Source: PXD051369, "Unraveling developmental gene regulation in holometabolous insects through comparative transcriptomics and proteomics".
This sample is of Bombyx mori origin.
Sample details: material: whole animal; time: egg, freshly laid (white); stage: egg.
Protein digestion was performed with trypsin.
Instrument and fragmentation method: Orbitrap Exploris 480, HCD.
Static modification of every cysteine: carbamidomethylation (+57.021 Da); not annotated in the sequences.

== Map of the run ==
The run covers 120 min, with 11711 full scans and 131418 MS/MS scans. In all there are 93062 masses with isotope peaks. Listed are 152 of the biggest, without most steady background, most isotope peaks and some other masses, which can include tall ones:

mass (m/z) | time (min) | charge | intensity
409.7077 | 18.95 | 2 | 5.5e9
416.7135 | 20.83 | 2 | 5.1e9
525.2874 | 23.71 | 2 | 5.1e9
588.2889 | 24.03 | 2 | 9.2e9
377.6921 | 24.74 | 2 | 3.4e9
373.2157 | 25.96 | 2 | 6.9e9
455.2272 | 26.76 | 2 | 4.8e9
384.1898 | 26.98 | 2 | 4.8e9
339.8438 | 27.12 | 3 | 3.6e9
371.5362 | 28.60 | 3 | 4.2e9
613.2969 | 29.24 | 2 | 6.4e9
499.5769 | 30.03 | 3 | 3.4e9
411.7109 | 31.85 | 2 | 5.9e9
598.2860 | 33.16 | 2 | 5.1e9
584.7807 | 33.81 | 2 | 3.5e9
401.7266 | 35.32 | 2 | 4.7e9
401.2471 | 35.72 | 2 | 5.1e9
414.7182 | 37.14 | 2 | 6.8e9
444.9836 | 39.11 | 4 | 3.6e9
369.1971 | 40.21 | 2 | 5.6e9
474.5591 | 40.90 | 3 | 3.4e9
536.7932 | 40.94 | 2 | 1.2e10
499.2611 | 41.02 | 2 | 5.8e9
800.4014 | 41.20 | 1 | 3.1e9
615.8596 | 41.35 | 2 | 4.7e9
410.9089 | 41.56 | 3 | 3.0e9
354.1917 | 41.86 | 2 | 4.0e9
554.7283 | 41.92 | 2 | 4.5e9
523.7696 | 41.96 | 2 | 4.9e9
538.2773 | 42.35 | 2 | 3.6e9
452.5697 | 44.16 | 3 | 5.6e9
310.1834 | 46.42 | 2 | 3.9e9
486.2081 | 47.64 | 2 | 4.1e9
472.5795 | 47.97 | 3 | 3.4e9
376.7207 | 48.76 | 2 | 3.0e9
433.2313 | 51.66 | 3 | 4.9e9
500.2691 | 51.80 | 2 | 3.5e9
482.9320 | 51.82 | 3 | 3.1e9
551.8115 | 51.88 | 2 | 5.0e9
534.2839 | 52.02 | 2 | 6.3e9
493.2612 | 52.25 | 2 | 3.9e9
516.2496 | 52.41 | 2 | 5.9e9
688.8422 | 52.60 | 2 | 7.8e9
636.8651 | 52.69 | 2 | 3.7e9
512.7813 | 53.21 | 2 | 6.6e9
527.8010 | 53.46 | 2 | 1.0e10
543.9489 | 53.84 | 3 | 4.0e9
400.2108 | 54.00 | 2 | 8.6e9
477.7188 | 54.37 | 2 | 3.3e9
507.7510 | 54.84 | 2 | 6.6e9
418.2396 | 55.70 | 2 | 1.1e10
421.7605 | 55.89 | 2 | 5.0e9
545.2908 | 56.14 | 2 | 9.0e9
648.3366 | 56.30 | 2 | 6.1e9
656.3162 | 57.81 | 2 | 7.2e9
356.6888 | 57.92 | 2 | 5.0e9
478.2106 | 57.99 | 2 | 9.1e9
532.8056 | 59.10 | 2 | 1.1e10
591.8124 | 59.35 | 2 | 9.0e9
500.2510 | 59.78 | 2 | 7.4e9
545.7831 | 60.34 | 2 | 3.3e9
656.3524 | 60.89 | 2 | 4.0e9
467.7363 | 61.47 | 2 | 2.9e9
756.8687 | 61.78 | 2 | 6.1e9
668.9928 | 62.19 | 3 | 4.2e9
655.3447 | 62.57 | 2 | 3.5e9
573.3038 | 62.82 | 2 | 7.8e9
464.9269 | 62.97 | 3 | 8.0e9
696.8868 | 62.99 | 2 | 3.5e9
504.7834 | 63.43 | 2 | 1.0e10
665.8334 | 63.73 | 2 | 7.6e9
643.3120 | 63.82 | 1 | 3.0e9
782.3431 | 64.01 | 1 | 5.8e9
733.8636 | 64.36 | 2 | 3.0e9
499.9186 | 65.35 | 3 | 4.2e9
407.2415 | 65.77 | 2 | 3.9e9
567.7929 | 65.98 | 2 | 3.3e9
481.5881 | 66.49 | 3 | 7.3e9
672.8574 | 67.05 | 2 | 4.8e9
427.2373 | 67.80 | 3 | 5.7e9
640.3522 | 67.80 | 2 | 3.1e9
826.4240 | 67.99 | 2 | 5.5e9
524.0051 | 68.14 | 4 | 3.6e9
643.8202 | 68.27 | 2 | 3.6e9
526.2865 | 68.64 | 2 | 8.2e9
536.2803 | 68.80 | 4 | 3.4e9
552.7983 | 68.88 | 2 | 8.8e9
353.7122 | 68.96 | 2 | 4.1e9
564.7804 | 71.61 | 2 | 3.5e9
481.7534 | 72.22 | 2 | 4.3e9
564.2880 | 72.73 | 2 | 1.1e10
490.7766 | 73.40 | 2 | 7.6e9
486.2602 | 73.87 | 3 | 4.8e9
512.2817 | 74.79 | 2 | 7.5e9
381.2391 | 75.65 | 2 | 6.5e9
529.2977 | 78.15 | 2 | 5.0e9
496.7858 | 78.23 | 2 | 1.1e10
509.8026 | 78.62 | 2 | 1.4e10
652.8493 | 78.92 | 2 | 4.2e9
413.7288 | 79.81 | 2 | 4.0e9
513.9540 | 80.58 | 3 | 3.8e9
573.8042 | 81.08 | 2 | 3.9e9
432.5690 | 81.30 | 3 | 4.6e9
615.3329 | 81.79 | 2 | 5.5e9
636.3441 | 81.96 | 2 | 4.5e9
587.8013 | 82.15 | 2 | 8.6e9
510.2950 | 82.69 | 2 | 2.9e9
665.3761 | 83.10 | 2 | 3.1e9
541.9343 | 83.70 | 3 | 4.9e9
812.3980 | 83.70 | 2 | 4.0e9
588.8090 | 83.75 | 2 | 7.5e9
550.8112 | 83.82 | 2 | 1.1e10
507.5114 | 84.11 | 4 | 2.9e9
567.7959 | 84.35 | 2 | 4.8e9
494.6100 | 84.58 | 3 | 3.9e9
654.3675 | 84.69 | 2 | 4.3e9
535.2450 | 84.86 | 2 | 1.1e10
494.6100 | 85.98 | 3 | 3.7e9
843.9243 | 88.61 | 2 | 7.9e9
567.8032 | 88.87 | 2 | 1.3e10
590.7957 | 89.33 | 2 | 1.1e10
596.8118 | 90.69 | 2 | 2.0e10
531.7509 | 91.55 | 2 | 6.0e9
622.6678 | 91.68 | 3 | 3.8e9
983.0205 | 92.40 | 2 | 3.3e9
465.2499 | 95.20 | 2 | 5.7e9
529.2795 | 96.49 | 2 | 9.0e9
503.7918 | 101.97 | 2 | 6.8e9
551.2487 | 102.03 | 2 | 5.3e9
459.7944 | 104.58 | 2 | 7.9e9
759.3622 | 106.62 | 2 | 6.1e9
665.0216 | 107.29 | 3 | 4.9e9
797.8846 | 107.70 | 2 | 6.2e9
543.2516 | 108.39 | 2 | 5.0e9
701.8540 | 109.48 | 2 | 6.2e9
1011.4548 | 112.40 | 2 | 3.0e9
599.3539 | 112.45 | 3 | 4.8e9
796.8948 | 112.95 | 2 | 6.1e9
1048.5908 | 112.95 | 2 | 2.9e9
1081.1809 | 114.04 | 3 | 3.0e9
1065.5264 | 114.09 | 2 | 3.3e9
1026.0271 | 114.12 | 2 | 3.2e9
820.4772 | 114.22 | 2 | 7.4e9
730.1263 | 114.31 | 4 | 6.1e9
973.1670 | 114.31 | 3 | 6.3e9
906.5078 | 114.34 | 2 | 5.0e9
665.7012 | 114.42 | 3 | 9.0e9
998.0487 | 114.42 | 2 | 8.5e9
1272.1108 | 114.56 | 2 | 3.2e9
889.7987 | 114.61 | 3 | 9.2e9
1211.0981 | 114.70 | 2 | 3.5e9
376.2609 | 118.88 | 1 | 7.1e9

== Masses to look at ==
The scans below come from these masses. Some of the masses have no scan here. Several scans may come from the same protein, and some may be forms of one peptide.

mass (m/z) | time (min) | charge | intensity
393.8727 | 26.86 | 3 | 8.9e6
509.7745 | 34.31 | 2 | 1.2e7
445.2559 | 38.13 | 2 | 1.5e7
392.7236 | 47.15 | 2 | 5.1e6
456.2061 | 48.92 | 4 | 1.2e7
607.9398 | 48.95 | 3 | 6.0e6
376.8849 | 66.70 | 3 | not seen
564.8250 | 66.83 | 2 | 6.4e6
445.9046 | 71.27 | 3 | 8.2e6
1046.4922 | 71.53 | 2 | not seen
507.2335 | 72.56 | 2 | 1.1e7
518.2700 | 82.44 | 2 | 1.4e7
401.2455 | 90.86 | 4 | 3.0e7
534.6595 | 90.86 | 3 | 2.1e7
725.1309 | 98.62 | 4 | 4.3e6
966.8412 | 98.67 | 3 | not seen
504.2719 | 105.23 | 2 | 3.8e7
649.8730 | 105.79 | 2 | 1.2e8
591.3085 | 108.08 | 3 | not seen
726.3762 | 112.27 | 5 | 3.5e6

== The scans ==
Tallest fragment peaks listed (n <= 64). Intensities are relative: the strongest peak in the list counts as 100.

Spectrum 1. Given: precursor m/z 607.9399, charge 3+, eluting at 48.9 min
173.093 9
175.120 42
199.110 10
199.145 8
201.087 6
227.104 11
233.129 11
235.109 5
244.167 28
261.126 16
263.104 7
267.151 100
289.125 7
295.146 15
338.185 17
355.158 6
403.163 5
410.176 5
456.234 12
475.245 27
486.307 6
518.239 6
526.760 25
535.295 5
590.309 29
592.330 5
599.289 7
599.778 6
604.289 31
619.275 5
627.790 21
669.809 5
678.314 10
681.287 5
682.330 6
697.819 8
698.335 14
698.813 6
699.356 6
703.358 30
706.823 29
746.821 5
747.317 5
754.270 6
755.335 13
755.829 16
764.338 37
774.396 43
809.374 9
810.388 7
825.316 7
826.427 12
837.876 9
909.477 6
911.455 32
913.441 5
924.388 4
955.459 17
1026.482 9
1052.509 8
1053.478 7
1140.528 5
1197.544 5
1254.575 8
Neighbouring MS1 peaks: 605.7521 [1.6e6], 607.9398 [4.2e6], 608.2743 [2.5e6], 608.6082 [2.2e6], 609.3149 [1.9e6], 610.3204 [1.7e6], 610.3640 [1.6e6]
Peaks accounted for: 175.120 y1 +R | 338.185 y2 +Y | 475.245 y3 +H | 604.289 y4 +E | 703.358 y5 +V | 774.396 y6 +A | 911.455 y7 +H | 456.234 y7^2 | 1026.482 y8 +D | 1140.528 y9 +N | 1197.544 y10 +G | 1254.575 y11 +G | 627.790 y11^2 | 678.314 y12^2 +T | 706.823 y13^2 +G | 764.338 y14^2 +D | 837.876 y15^2 +F | 295.146 b2 +FF | 410.176 b3 +D | 619.275 y11-17^2 | 697.819 y13-18^2 | 755.335 y14-18^2 | 755.829 y14-17^2 | 267.151 a2 | 235.109 internal FD-28 | 263.104 internal FD
Hits:
* FFDGTGGNDHAVEHYR, 99%

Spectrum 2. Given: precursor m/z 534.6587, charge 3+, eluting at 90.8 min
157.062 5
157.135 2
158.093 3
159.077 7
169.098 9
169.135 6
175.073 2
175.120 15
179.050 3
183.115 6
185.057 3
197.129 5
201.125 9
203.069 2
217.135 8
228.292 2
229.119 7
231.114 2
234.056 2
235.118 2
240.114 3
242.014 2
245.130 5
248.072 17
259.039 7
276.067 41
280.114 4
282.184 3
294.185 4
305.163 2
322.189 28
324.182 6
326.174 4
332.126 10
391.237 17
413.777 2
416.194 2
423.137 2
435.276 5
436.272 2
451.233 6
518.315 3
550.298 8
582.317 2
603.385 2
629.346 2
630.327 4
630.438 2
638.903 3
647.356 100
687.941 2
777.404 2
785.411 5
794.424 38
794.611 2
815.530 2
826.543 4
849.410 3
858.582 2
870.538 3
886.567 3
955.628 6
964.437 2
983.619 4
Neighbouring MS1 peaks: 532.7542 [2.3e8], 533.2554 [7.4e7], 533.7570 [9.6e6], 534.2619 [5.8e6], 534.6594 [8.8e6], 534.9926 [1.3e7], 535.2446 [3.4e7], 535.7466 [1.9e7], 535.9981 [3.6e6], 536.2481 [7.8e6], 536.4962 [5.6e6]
Peaks accounted for: 294.185 y2 +FK | 391.237 y3 +P | 603.385 y10^2 | 638.903 y11^2 +A | 229.119 b2 +LD | 326.174 b3 +P | 201.125 a2
Hits:
* LDPALVVRPHIPFK, 90%
Probable second peptide in the scan: DCFPVEFR, charge 2, m/z 535.24; its peaks: 175.120 y1 | 276.067 b2 | 322.189 y2 | 423.137 b3 | 451.233 y3 | 647.356 y5 | 794.424 y6

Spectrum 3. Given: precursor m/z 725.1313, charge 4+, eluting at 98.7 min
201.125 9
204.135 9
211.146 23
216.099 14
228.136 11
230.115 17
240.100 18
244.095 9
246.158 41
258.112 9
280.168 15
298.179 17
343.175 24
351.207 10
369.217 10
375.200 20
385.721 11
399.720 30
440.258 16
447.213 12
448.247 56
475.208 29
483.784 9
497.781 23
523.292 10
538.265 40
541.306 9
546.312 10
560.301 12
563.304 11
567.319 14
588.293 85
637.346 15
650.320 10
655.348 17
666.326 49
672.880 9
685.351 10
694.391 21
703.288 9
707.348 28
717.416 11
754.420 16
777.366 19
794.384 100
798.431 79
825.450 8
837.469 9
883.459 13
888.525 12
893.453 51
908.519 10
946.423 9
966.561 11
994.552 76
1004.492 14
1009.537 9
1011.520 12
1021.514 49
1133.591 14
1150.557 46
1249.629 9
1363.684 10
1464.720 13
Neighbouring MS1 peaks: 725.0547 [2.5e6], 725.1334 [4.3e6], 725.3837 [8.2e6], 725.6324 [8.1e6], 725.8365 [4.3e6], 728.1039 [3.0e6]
Peaks accounted for: 246.158 y2 +AR | 375.200 y3 +E | 538.265 y4 +Y | 666.326 y5 +Q | 794.384 y6 +Q | 893.453 y7 +V | 1021.514 y8 +Q | 1150.557 y9 +E | 1249.629 y10 +V | 1464.720 y12 +TN | 475.208 b4 | 588.293 b5 +L | 685.351 b6 +P | 343.175 b6^2 | 798.431 b7 +L | 399.720 b7^2 | 448.247 b8^2 +P | 994.552 b9 +V | 497.781 b9^2 | 546.312 b10^2 +P | 1004.492 y8-17 | 672.880 b13-18^2 | 447.213 a4 | 560.301 a5 | 966.561 a9 | 201.125 internal LS | 211.146 internal LP | 216.099 internal TN | 228.136 internal QV | 230.115 internal SAA | 240.100 internal EQ-18 | 258.112 internal EQ | 280.168 internal PLS-18 | 298.179 internal PLS | 369.217 internal PLSA | 541.306 internal PLSAAT
Hits:
* AEHHLPLPVPLSAATNVEQVQQYEAR, 99%

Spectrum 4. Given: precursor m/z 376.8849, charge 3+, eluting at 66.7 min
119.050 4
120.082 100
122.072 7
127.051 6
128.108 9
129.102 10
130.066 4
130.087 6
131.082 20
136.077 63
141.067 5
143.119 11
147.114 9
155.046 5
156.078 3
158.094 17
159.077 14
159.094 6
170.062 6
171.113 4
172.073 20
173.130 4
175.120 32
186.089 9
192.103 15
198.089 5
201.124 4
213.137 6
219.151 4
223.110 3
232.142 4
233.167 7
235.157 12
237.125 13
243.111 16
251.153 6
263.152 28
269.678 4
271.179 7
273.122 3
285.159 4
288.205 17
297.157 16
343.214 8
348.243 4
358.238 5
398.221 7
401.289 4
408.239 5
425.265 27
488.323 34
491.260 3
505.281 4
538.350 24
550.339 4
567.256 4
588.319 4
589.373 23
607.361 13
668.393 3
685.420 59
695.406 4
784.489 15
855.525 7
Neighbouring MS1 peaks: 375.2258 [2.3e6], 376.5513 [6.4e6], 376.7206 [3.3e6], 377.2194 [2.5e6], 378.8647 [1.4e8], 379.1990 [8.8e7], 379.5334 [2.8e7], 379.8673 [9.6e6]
Peaks accounted for: 175.120 y1 +R | 288.205 y2 +I | 425.265 y3 +H | 213.137 y3^2 | 538.350 y4 +L | 269.678 y4^2 | 685.420 y5 +F | 343.214 y5^2 | 784.489 y6 +V | 855.525 y7 +A | 159.077 b2 +TG | 273.122 b3 +N | 158.094 y1-17 | 271.179 y2-17 | 408.239 y3-17 | 668.393 y5-17 | 141.067 b2-18 | 131.082 a2 | 143.119 internal AV-28 | 171.113 internal AV | 172.073 internal GN | 186.089 internal NA | 243.111 internal GNA | 251.153 internal LH | 285.159 internal NAV | 398.221 internal FLH | 120.082 immonium F
Hits:
* TGNAVFLHIR at M+1, 99%

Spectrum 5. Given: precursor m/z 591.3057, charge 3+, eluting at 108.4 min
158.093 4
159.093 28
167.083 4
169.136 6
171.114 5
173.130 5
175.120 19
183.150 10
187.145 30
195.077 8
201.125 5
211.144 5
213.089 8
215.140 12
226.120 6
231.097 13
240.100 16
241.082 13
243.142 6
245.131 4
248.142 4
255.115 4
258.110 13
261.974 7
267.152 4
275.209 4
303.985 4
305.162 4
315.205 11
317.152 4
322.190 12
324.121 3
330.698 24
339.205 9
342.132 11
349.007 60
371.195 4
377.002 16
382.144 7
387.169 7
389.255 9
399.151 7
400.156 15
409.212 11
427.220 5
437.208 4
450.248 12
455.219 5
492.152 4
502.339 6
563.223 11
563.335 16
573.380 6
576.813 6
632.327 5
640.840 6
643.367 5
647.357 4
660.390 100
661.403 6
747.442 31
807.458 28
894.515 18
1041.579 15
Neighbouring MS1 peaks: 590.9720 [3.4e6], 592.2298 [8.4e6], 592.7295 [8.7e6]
Peaks accounted for: 275.209 y2 +KK | 389.255 y3 +N | 502.339 y4 +L | 573.380 y5 +A | 747.442 y7 +SS | 894.515 y8 +F | 1041.579 y9 +F | 322.190 y6-17^2 | 576.813 y10-17^2 | 640.840 y11-18^2 | 241.082 b2-18 | 342.132 b3-18 | 455.219 b4-18 | 231.097 a2 | 371.195 internal IEQ
Hits:
* EETIEQFFSSALNKK at M+1, 99%

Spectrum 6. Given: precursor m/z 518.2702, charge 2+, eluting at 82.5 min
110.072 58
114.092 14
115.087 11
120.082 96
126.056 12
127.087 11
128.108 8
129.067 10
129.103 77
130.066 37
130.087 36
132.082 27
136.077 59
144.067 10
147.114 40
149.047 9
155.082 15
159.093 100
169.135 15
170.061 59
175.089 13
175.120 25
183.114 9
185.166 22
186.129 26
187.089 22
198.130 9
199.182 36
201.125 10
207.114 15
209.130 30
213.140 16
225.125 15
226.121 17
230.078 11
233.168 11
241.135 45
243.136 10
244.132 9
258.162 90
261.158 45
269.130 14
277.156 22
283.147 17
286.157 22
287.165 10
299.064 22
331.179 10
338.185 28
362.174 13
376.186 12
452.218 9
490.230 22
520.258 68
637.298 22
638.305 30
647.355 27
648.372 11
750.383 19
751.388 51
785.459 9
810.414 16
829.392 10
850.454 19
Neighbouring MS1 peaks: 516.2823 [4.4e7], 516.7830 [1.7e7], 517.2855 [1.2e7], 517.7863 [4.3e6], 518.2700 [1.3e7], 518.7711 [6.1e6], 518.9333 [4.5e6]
Peaks accounted for: 147.114 y1 +K | 261.158 y2 +N | 376.186 y3 +D | 490.230 y4 +N | 637.298 y5 +F | 750.383 y6 +I | 286.157 b2 +WV | 129.103 y1-18 | 130.087 y1-17 | 244.132 y2-17 | 258.162 a2 | 120.082 immonium F | 159.093 immonium W
Hits:
* WVIFNDNK, 99%

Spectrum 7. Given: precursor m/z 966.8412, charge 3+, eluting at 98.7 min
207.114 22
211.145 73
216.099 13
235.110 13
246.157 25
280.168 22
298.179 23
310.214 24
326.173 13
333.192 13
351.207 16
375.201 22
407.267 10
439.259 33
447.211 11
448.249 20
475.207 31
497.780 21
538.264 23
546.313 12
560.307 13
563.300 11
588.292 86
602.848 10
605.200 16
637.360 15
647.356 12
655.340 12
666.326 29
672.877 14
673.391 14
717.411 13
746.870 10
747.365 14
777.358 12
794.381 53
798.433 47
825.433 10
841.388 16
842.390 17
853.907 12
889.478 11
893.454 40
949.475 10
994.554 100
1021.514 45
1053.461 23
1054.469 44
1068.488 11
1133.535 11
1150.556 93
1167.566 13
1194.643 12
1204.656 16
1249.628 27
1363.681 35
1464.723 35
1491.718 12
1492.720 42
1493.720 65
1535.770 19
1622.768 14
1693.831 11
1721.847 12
Peaks accounted for: 246.157 y2 +AR | 375.201 y3 +E | 538.264 y4 +Y | 666.326 y5 +Q | 794.381 y6 +Q | 893.454 y7 +V | 1021.514 y8 +Q | 1150.556 y9 +E | 1249.628 y10 +V | 1363.681 y11 +N | 1464.723 y12 +T | 1535.770 y13 +A | 1693.831 y15 +SA | 475.207 b4 | 588.292 b5 +L | 798.433 b7 +PL | 448.249 b8^2 +P | 994.554 b9 +V | 497.780 b9^2 | 546.313 b10^2 +P | 602.848 b11^2 +L | 717.411 b14^2 +SAA | 777.358 y6-17 | 1133.535 y9-17 | 637.360 b12-18^2 | 672.877 b13-18^2 | 447.211 a4 | 211.145 internal LP | 216.099 internal TN | 280.168 internal PLS-18 | 298.179 internal PLS | 310.214 internal LPV | 407.267 internal PLPV
Hits:
* AEHHLPLPVPLSAATNVEQVQQYEAR at M+1, 99%

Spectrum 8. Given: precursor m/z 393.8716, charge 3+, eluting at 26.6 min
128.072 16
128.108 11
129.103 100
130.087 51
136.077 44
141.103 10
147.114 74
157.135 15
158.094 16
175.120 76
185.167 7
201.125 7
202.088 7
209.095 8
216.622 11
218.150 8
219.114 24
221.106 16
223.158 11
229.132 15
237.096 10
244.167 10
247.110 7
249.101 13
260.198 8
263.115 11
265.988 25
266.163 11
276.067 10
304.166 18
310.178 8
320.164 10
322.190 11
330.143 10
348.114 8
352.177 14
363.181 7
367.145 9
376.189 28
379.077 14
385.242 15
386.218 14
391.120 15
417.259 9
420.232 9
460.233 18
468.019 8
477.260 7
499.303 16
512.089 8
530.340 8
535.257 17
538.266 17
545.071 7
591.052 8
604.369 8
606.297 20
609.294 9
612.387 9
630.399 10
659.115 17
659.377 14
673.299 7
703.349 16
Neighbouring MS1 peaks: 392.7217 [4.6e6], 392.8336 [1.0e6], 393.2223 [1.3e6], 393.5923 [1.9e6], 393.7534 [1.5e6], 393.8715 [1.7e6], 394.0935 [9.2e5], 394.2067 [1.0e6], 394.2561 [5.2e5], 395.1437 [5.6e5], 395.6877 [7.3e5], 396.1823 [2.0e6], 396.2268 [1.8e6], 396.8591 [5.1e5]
Peaks accounted for: 147.114 y1 +K | 260.198 y2 +L | 420.232 y3 +C | 535.257 y4 +D | 606.297 y5 +A | 703.349 y6 +P | 352.177 y6^2 | 266.163 b2 +HK | 477.260 b4 +PN | 129.103 y1-18 | 130.087 y1-17 | 460.233 b4-17
Hits:
* HKPNPADCLK, 99%

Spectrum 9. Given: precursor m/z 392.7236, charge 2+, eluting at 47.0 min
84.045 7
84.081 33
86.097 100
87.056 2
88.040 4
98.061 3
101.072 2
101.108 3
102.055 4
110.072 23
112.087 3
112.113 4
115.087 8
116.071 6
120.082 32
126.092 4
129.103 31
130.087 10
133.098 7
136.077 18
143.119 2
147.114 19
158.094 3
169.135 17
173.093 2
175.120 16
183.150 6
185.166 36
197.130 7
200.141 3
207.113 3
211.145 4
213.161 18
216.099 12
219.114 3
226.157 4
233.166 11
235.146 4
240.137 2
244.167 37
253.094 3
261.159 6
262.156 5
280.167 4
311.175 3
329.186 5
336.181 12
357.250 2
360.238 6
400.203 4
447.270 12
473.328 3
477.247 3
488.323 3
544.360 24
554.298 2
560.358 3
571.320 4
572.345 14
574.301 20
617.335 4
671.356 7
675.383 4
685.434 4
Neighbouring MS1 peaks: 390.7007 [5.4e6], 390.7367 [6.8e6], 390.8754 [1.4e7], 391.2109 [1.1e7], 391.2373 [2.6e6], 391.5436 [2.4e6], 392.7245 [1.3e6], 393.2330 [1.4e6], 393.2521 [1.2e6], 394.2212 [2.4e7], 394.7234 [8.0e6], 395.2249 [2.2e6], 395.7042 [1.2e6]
Peaks accounted for: 147.114 y1 +K | 477.247 y4 +SGW | 574.301 y5 +P | 671.356 y6 +P | 336.181 y6^2 | 211.145 b2 +IP | 129.103 y1-18 | 130.087 y1-17 | 183.150 a2 | 84.081 immonium K-17 | 86.097 immonium L/I | 101.108 immonium K
Hits:
* IPPSGWK, 90%
Probable second peptide in the scan: KIM(+15.99)IDLSGKR, charge 3, m/z 392.90; its peaks: 175.120 y1 | 360.238 y3 | 447.270 y4 | 560.358 y5 | 617.335 b5 | 675.383 y6

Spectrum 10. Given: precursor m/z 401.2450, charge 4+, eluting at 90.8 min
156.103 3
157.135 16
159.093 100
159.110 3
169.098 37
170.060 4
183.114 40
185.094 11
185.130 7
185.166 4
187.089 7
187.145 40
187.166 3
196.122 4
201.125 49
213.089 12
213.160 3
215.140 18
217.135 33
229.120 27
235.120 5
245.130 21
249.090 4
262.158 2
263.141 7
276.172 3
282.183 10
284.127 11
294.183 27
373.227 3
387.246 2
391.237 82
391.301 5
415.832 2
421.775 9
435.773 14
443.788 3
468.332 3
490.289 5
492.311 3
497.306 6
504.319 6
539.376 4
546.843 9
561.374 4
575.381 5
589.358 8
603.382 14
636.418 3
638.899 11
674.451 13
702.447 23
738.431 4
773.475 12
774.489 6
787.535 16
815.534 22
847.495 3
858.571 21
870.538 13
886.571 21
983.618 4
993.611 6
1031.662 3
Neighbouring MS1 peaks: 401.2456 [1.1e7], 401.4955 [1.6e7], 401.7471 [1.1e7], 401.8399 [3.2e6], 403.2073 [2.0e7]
Same neutral mass as scan 2, at another charge and at about the same time. Shared peaks include that scan's b2, y2, y3, y10^2 and y11^2.
Peaks accounted for: 294.183 y2 +FK | 391.237 y3 +P | 196.122 y3^2 | 504.319 y4 +I | 738.431 y6 +PH | 993.611 y8 +VR | 497.306 y8^2 | 546.843 y9^2 +V | 603.382 y10^2 +L | 638.899 y11^2 +A | 229.120 b2 +LD | 276.172 y2-18 | 373.227 y3-18 | 201.125 a2 | 282.183 internal PAL | 284.127 internal DPA | 468.332 internal LVVR | 490.289 internal VRPH | 636.418 internal PALVVR
Hits:
* LDPALVVRPHIPFK, 99%

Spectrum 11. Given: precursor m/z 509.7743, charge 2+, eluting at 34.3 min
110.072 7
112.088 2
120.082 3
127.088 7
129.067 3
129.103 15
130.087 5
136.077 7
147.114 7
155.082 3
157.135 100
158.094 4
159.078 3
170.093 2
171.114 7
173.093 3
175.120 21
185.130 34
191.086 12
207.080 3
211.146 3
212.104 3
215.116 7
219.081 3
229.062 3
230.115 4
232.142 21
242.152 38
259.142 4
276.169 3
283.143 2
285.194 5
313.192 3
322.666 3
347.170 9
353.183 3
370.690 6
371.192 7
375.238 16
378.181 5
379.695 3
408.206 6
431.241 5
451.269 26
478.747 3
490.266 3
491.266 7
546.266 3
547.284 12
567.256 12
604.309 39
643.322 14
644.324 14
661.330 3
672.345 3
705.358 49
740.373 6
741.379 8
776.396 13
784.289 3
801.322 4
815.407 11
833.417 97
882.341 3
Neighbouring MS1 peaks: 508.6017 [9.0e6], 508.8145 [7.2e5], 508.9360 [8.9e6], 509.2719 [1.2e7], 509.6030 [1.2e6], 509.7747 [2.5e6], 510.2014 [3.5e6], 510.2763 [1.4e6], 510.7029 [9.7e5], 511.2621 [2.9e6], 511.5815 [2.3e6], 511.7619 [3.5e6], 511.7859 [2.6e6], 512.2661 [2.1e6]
Peaks accounted for: 175.120 y1 +R | 276.169 y2 +T | 375.238 y3 +V | 490.266 y4 +D | 547.284 y5 +G | 604.309 y6 +G | 705.358 y7 +T | 353.183 y7^2 | 776.396 y8 +A | 833.417 y9 +G | 185.130 b2 +AL | 242.152 b3 +G | 313.192 b4 +A | 158.094 y1-17 | 259.142 y2-17 | 379.695 y8-18^2 | 815.407 y9-18 | 408.206 y9-18^2 | 157.135 a2 | 285.194 a4 | 129.067 internal GA | 155.082 internal AT-18 | 159.078 internal TG | 171.114 internal LG | 173.093 internal AT | 212.104 internal GAT-18 | 230.115 internal GAT | 112.088 immonium R-17
Hits:
* ALGATGGDVTR at M+1, 99%

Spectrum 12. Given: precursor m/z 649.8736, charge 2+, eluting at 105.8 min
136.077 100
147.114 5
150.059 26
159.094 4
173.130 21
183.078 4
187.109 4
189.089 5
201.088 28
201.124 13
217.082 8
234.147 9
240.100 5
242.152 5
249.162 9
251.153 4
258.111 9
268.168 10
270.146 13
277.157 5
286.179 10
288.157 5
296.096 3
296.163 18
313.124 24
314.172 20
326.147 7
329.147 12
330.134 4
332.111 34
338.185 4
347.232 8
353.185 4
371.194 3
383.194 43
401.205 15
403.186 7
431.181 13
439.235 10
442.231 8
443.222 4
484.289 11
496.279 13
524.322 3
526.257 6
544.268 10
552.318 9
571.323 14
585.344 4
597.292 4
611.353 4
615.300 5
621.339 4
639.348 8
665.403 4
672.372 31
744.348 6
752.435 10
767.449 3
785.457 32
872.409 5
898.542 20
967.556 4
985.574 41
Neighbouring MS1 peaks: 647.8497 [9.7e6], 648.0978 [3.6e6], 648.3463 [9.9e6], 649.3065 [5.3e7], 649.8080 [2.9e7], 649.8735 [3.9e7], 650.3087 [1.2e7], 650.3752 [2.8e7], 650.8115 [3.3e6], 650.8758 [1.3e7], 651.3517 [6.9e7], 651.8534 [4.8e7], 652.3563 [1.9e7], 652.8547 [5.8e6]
Peaks accounted for: 147.114 y1 +K | 234.147 y2 +S | 347.232 y3 +L | 484.289 y4 +H | 571.323 y5 +S | 672.372 y6 +T | 785.457 y7 +L | 898.542 y8 +L | 985.574 y9 +S | 201.088 b2 +(+42.01)-AS | 314.172 b3 +L | 401.205 b4 +S | 767.449 y7-18 | 967.556 y9-18 | 183.078 b2-18 | 296.163 b3-18 | 383.194 b4-18 | 496.279 b5-18 | 286.179 a3 | 173.130 internal SL-28 | 189.089 internal TS | 201.124 internal SL | 251.153 internal HL | 270.146 internal SLS-18 | 288.157 internal SLS | 326.147 internal TSH | 338.185 internal SHL | 439.235 internal LTSH
Hits:
* (+42.01)-ASLSLLTSHLSK, 99%

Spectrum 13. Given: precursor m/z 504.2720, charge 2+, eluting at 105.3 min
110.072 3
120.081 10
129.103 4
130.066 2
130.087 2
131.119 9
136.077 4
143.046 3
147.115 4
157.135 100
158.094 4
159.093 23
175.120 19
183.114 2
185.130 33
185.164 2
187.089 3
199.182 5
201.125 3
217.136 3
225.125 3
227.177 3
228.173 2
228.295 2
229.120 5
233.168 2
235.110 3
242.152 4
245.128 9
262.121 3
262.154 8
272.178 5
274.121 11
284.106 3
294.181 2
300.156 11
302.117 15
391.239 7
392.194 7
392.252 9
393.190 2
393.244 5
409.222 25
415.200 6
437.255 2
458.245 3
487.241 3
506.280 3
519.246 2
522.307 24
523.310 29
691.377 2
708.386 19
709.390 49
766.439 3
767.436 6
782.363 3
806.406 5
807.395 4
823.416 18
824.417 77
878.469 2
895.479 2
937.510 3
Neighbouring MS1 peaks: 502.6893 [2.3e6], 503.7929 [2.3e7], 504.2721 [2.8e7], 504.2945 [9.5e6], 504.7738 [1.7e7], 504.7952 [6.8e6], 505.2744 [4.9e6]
Peaks accounted for: 175.120 y1 +R | 262.154 y2 +S | 409.222 y3 +F | 522.307 y4 +I | 708.386 y5 +W | 823.416 y6 +D | 185.130 b2 +AL | 300.156 b3 +D | 158.094 y1-17 | 245.128 y2-17 | 392.194 y3-17 | 157.135 a2 | 201.125 internal LD-28 | 229.120 internal LD | 235.110 internal FS | 274.121 internal DW-28 | 302.117 internal DW | 415.200 internal LDW | 120.081 immonium F | 159.093 immonium W
Hits:
* ALDWIFSR, 99%

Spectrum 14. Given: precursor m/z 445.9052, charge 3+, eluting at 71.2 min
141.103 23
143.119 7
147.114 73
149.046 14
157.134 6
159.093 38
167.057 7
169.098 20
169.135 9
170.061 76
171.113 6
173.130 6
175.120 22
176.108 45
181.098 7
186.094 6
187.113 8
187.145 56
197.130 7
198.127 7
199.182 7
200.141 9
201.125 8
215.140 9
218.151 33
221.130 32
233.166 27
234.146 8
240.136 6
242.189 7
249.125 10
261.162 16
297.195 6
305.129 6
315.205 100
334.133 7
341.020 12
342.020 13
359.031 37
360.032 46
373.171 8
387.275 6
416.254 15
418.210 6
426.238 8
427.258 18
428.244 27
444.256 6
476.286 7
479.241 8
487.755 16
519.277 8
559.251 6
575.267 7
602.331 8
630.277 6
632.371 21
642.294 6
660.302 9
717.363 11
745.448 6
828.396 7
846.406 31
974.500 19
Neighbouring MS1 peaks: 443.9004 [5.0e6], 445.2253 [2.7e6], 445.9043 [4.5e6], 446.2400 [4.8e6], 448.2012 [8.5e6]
Peaks accounted for: 147.114 y1 +K | 218.151 y2 +A | 315.205 y3 +P | 416.254 y4 +T | 602.331 y5 +W | 717.363 y6 +D | 846.406 y7 +E | 974.500 y8 +K | 487.755 y8^2 | 249.125 b2 +FT | 200.141 y2-18 | 201.125 y2-17 | 297.195 y3-18 | 828.396 y7-18 | 479.241 y8-17^2 | 221.130 a2 | 559.251 internal KEDW | 159.093 immonium W
Hits:
* FTIKEDWTPAK, 99%

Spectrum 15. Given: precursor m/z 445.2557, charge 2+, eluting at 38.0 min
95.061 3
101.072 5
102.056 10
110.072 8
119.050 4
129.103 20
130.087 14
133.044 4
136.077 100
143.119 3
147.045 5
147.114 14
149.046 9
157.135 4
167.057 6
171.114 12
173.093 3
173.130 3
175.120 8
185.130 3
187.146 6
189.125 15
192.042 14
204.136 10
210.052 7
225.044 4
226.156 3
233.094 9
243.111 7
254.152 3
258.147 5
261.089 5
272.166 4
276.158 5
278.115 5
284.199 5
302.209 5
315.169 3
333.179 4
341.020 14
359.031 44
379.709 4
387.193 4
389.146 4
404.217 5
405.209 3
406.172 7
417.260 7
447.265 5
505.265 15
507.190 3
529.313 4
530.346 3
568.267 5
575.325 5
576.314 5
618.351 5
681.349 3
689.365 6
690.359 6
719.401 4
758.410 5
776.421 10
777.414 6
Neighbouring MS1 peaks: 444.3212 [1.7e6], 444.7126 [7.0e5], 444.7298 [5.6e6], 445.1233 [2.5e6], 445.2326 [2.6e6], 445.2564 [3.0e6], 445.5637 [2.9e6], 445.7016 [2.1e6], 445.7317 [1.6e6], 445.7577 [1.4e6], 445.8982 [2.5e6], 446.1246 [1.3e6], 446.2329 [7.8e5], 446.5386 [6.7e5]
Peaks accounted for: 147.114 y1 +K | 204.136 y2 +G | 333.179 y3 +E | 404.217 y4 +A | 505.265 y5 +T | 618.351 y6 +I | 719.401 y7 +T | 776.421 y8 +G | 171.114 b2 +LG | 272.166 b3 +T | 129.103 y1-18 | 130.087 y1-17 | 315.169 y3-18 | 387.193 y4-17 | 758.410 y8-18 | 379.709 y8-18^2 | 254.152 b3-18 | 143.119 a2 | 102.056 immonium E
Hits:
* LGTITAEGK, 99%

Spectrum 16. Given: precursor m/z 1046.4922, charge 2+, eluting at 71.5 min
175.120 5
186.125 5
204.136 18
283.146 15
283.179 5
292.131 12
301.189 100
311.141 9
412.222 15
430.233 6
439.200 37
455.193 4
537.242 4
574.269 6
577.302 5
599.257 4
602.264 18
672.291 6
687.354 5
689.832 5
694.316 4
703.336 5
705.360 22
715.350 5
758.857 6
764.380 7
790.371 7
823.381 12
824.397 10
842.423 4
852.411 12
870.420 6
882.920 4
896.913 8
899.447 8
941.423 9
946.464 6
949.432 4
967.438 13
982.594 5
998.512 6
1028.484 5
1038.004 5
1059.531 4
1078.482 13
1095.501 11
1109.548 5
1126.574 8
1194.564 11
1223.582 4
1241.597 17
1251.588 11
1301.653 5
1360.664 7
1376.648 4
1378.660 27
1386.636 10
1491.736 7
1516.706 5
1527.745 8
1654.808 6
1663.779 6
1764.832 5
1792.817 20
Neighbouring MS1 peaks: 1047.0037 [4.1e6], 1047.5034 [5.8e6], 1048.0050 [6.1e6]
Peaks accounted for: 175.120 y1 +R | 703.336 y5 | 790.371 y6 +S | 946.464 y8 +GV | 1301.653 y12 | 1527.745 y14 +PE | 764.380 y14^2 | 870.420 y16^2 +PD
Hits:
* YSTPDPEGGQLGVSPHMYR at M+1, 90%

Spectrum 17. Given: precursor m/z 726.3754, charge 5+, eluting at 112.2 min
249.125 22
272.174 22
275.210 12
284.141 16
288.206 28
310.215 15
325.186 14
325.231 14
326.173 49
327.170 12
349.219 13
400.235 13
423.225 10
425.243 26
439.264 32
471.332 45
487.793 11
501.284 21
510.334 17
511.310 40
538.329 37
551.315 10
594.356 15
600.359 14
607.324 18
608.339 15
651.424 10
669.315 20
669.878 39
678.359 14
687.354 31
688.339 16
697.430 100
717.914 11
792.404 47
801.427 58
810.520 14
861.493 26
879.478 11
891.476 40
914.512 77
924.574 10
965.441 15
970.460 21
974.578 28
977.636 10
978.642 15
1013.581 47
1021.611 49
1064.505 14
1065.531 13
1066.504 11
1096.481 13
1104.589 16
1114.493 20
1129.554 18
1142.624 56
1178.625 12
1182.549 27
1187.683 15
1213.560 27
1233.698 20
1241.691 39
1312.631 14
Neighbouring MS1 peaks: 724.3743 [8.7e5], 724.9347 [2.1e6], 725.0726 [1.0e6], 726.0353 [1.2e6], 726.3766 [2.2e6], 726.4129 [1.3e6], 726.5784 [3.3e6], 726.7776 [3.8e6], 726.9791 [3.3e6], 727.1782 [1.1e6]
Peaks accounted for: 275.210 y2 +KK | 471.332 y4 +PV | 697.430 y6 +PE | 349.219 y6^2 | 810.520 y7 +L | 1021.611 y9 +PN | 511.310 y9^2 | 1233.698 y11 +PD | 249.125 b2 +FT | 1114.493 b9 | 1213.560 b10 +V | 1312.631 b11 +V | 608.339 y11-18^2 | 1096.481 b9-18 | 310.215 internal VLP | 326.173 internal EPV | 423.225 internal PEPV
Hits:
* FTYTDHYSVVVLPGFHTFPWPDPNLPEPVKK, 90%

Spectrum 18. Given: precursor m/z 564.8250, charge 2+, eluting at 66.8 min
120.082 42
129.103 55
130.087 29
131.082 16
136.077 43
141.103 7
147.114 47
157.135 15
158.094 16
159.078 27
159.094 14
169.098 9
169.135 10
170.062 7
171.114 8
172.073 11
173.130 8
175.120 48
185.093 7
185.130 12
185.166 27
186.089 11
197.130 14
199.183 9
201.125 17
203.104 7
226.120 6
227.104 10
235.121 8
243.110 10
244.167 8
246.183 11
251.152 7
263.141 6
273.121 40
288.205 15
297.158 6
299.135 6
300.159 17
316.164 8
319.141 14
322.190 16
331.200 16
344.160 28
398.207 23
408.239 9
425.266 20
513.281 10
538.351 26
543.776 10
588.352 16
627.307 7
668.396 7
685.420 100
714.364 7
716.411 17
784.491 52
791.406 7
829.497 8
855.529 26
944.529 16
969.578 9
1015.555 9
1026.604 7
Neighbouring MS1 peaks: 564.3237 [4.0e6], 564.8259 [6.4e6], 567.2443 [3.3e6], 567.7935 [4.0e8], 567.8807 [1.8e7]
Peaks accounted for: 175.120 y1 +R | 288.205 y2 +I | 425.266 y3 +H | 538.351 y4 +L | 685.420 y5 +F | 784.491 y6 +V | 855.529 y7 +A | 969.578 y8 +N | 159.078 b2 +TG | 273.121 b3 +N | 344.160 b4 +A | 158.094 y1-17 | 408.239 y3-17 | 668.396 y5-17 | 131.082 a2 | 316.164 a4 | 171.114 internal AV | 172.073 internal GN | 186.089 internal NA | 243.110 internal GNA | 251.152 internal LH | 120.082 immonium F
Hits:
* TGNAVFLHIR at M+1, 99%

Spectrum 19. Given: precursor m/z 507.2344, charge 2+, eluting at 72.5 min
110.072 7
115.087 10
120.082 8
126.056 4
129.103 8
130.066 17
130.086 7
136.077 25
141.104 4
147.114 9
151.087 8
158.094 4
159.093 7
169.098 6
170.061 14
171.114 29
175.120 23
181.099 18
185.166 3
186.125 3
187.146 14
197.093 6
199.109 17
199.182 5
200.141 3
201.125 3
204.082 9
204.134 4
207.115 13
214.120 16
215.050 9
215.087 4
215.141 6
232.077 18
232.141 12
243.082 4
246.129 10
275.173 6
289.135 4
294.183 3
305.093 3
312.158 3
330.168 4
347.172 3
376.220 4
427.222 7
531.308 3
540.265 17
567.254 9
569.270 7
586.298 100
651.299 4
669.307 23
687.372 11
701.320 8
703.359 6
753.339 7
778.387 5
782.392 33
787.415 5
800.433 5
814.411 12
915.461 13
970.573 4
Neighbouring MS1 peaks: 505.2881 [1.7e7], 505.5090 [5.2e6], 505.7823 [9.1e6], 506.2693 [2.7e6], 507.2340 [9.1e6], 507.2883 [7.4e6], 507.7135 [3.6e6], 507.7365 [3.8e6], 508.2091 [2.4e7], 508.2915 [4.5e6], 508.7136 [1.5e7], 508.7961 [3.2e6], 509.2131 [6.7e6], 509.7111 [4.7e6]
Peaks accounted for: 175.120 y1 +R | 540.265 y4 +SFM | 669.307 y5 +E | 782.392 y6 +L | 232.077 b2 +AC | 158.094 y1-17 | 289.135 y2-17 | 651.299 y5-18 | 204.082 a2 | 312.158 internal LES-18 | 330.168 internal LES | 120.082 immonium F
Hits:
* ACLESFMR, 99%

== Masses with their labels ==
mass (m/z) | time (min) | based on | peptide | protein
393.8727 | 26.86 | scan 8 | HKPNPADCLK | Ubiquitin carboxyl-terminal hydrolase (A0A8R2AHL9)
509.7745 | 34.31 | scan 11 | ALGATGGDVTR at M+1 | Ubiquitin carboxyl-terminal hydrolase (A0A8R2AHL9)
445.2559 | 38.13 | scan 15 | LGTITAEGK | Ubiquitin carboxyl-terminal hydrolase (A0A8R2AHL9)
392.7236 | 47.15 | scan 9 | IPPSGWK | Ubiquitin carboxyl-terminal hydrolase (A0A8R2AHL9)
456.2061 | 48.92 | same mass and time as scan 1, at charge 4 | FFDGTGGNDHAVEHYR | Ubiquitin carboxyl-terminal hydrolase (A0A8R2AHL9)
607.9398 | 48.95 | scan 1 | FFDGTGGNDHAVEHYR | Ubiquitin carboxyl-terminal hydrolase (A0A8R2AHL9)
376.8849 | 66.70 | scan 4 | TGNAVFLHIR at M+1 | Ubiquitin carboxyl-terminal hydrolase (A0A8R2AHL9)
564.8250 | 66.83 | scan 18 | TGNAVFLHIR at M+1 | Ubiquitin carboxyl-terminal hydrolase (A0A8R2AHL9)
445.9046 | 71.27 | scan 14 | FTIKEDWTPAK | Ubiquitin carboxyl-terminal hydrolase (A0A8R2AHL9)
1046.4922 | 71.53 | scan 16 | YSTPDPEGGQLGVSPHMYR at M+1 | Ubiquitin carboxyl-terminal hydrolase (A0A8R2AHL9)
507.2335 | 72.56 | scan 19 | ACLESFMR | Ubiquitin carboxyl-terminal hydrolase (A0A8R2AHL9)
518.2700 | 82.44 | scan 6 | WVIFNDNK | Ubiquitin carboxyl-terminal hydrolase (A0A8R2AHL9)
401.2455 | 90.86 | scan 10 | LDPALVVRPHIPFK | Ubiquitin carboxyl-terminal hydrolase (A0A8R2AHL9)
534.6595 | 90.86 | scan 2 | LDPALVVRPHIPFK | Ubiquitin carboxyl-terminal hydrolase (A0A8R2AHL9)
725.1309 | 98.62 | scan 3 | AEHHLPLPVPLSAATNVEQVQQYEAR | Ubiquitin carboxyl-terminal hydrolase (A0A8R2AHL9)
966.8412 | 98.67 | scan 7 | AEHHLPLPVPLSAATNVEQVQQYEAR at M+1 | Ubiquitin carboxyl-terminal hydrolase (A0A8R2AHL9)
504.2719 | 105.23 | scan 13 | ALDWIFSR | Ubiquitin carboxyl-terminal hydrolase (A0A8R2AHL9)
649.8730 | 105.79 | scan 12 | (+42.01)-ASLSLLTSHLSK | Ubiquitin carboxyl-terminal hydrolase (A0A8R2AHL9)
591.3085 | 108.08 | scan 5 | EETIEQFFSSALNKK at M+1 | Ubiquitin carboxyl-terminal hydrolase (A0A8R2AHL9)
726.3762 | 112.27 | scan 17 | FTYTDHYSVVVLPGFHTFPWPDPNLPEPVKK | Ubiquitin carboxyl-terminal hydrolase (A0A8R2AHL9)

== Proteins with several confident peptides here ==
- Scans 1, 2, 3, 4, 5, 6, 7, 8, 9, 10, 11, 12, 13, 14, 15, 16, 17, 18 and 19: 16 peptides of Ubiquitin carboxyl-terminal hydrolase (A0A8R2AHL9). These scans cover residues 2-13, 63-72, 112-142, 189-195, 220-235, 245-253, 387-405, 440-449, 470-495, 506-542, 565-575, 702-720 and 774-781 of its 801 residues.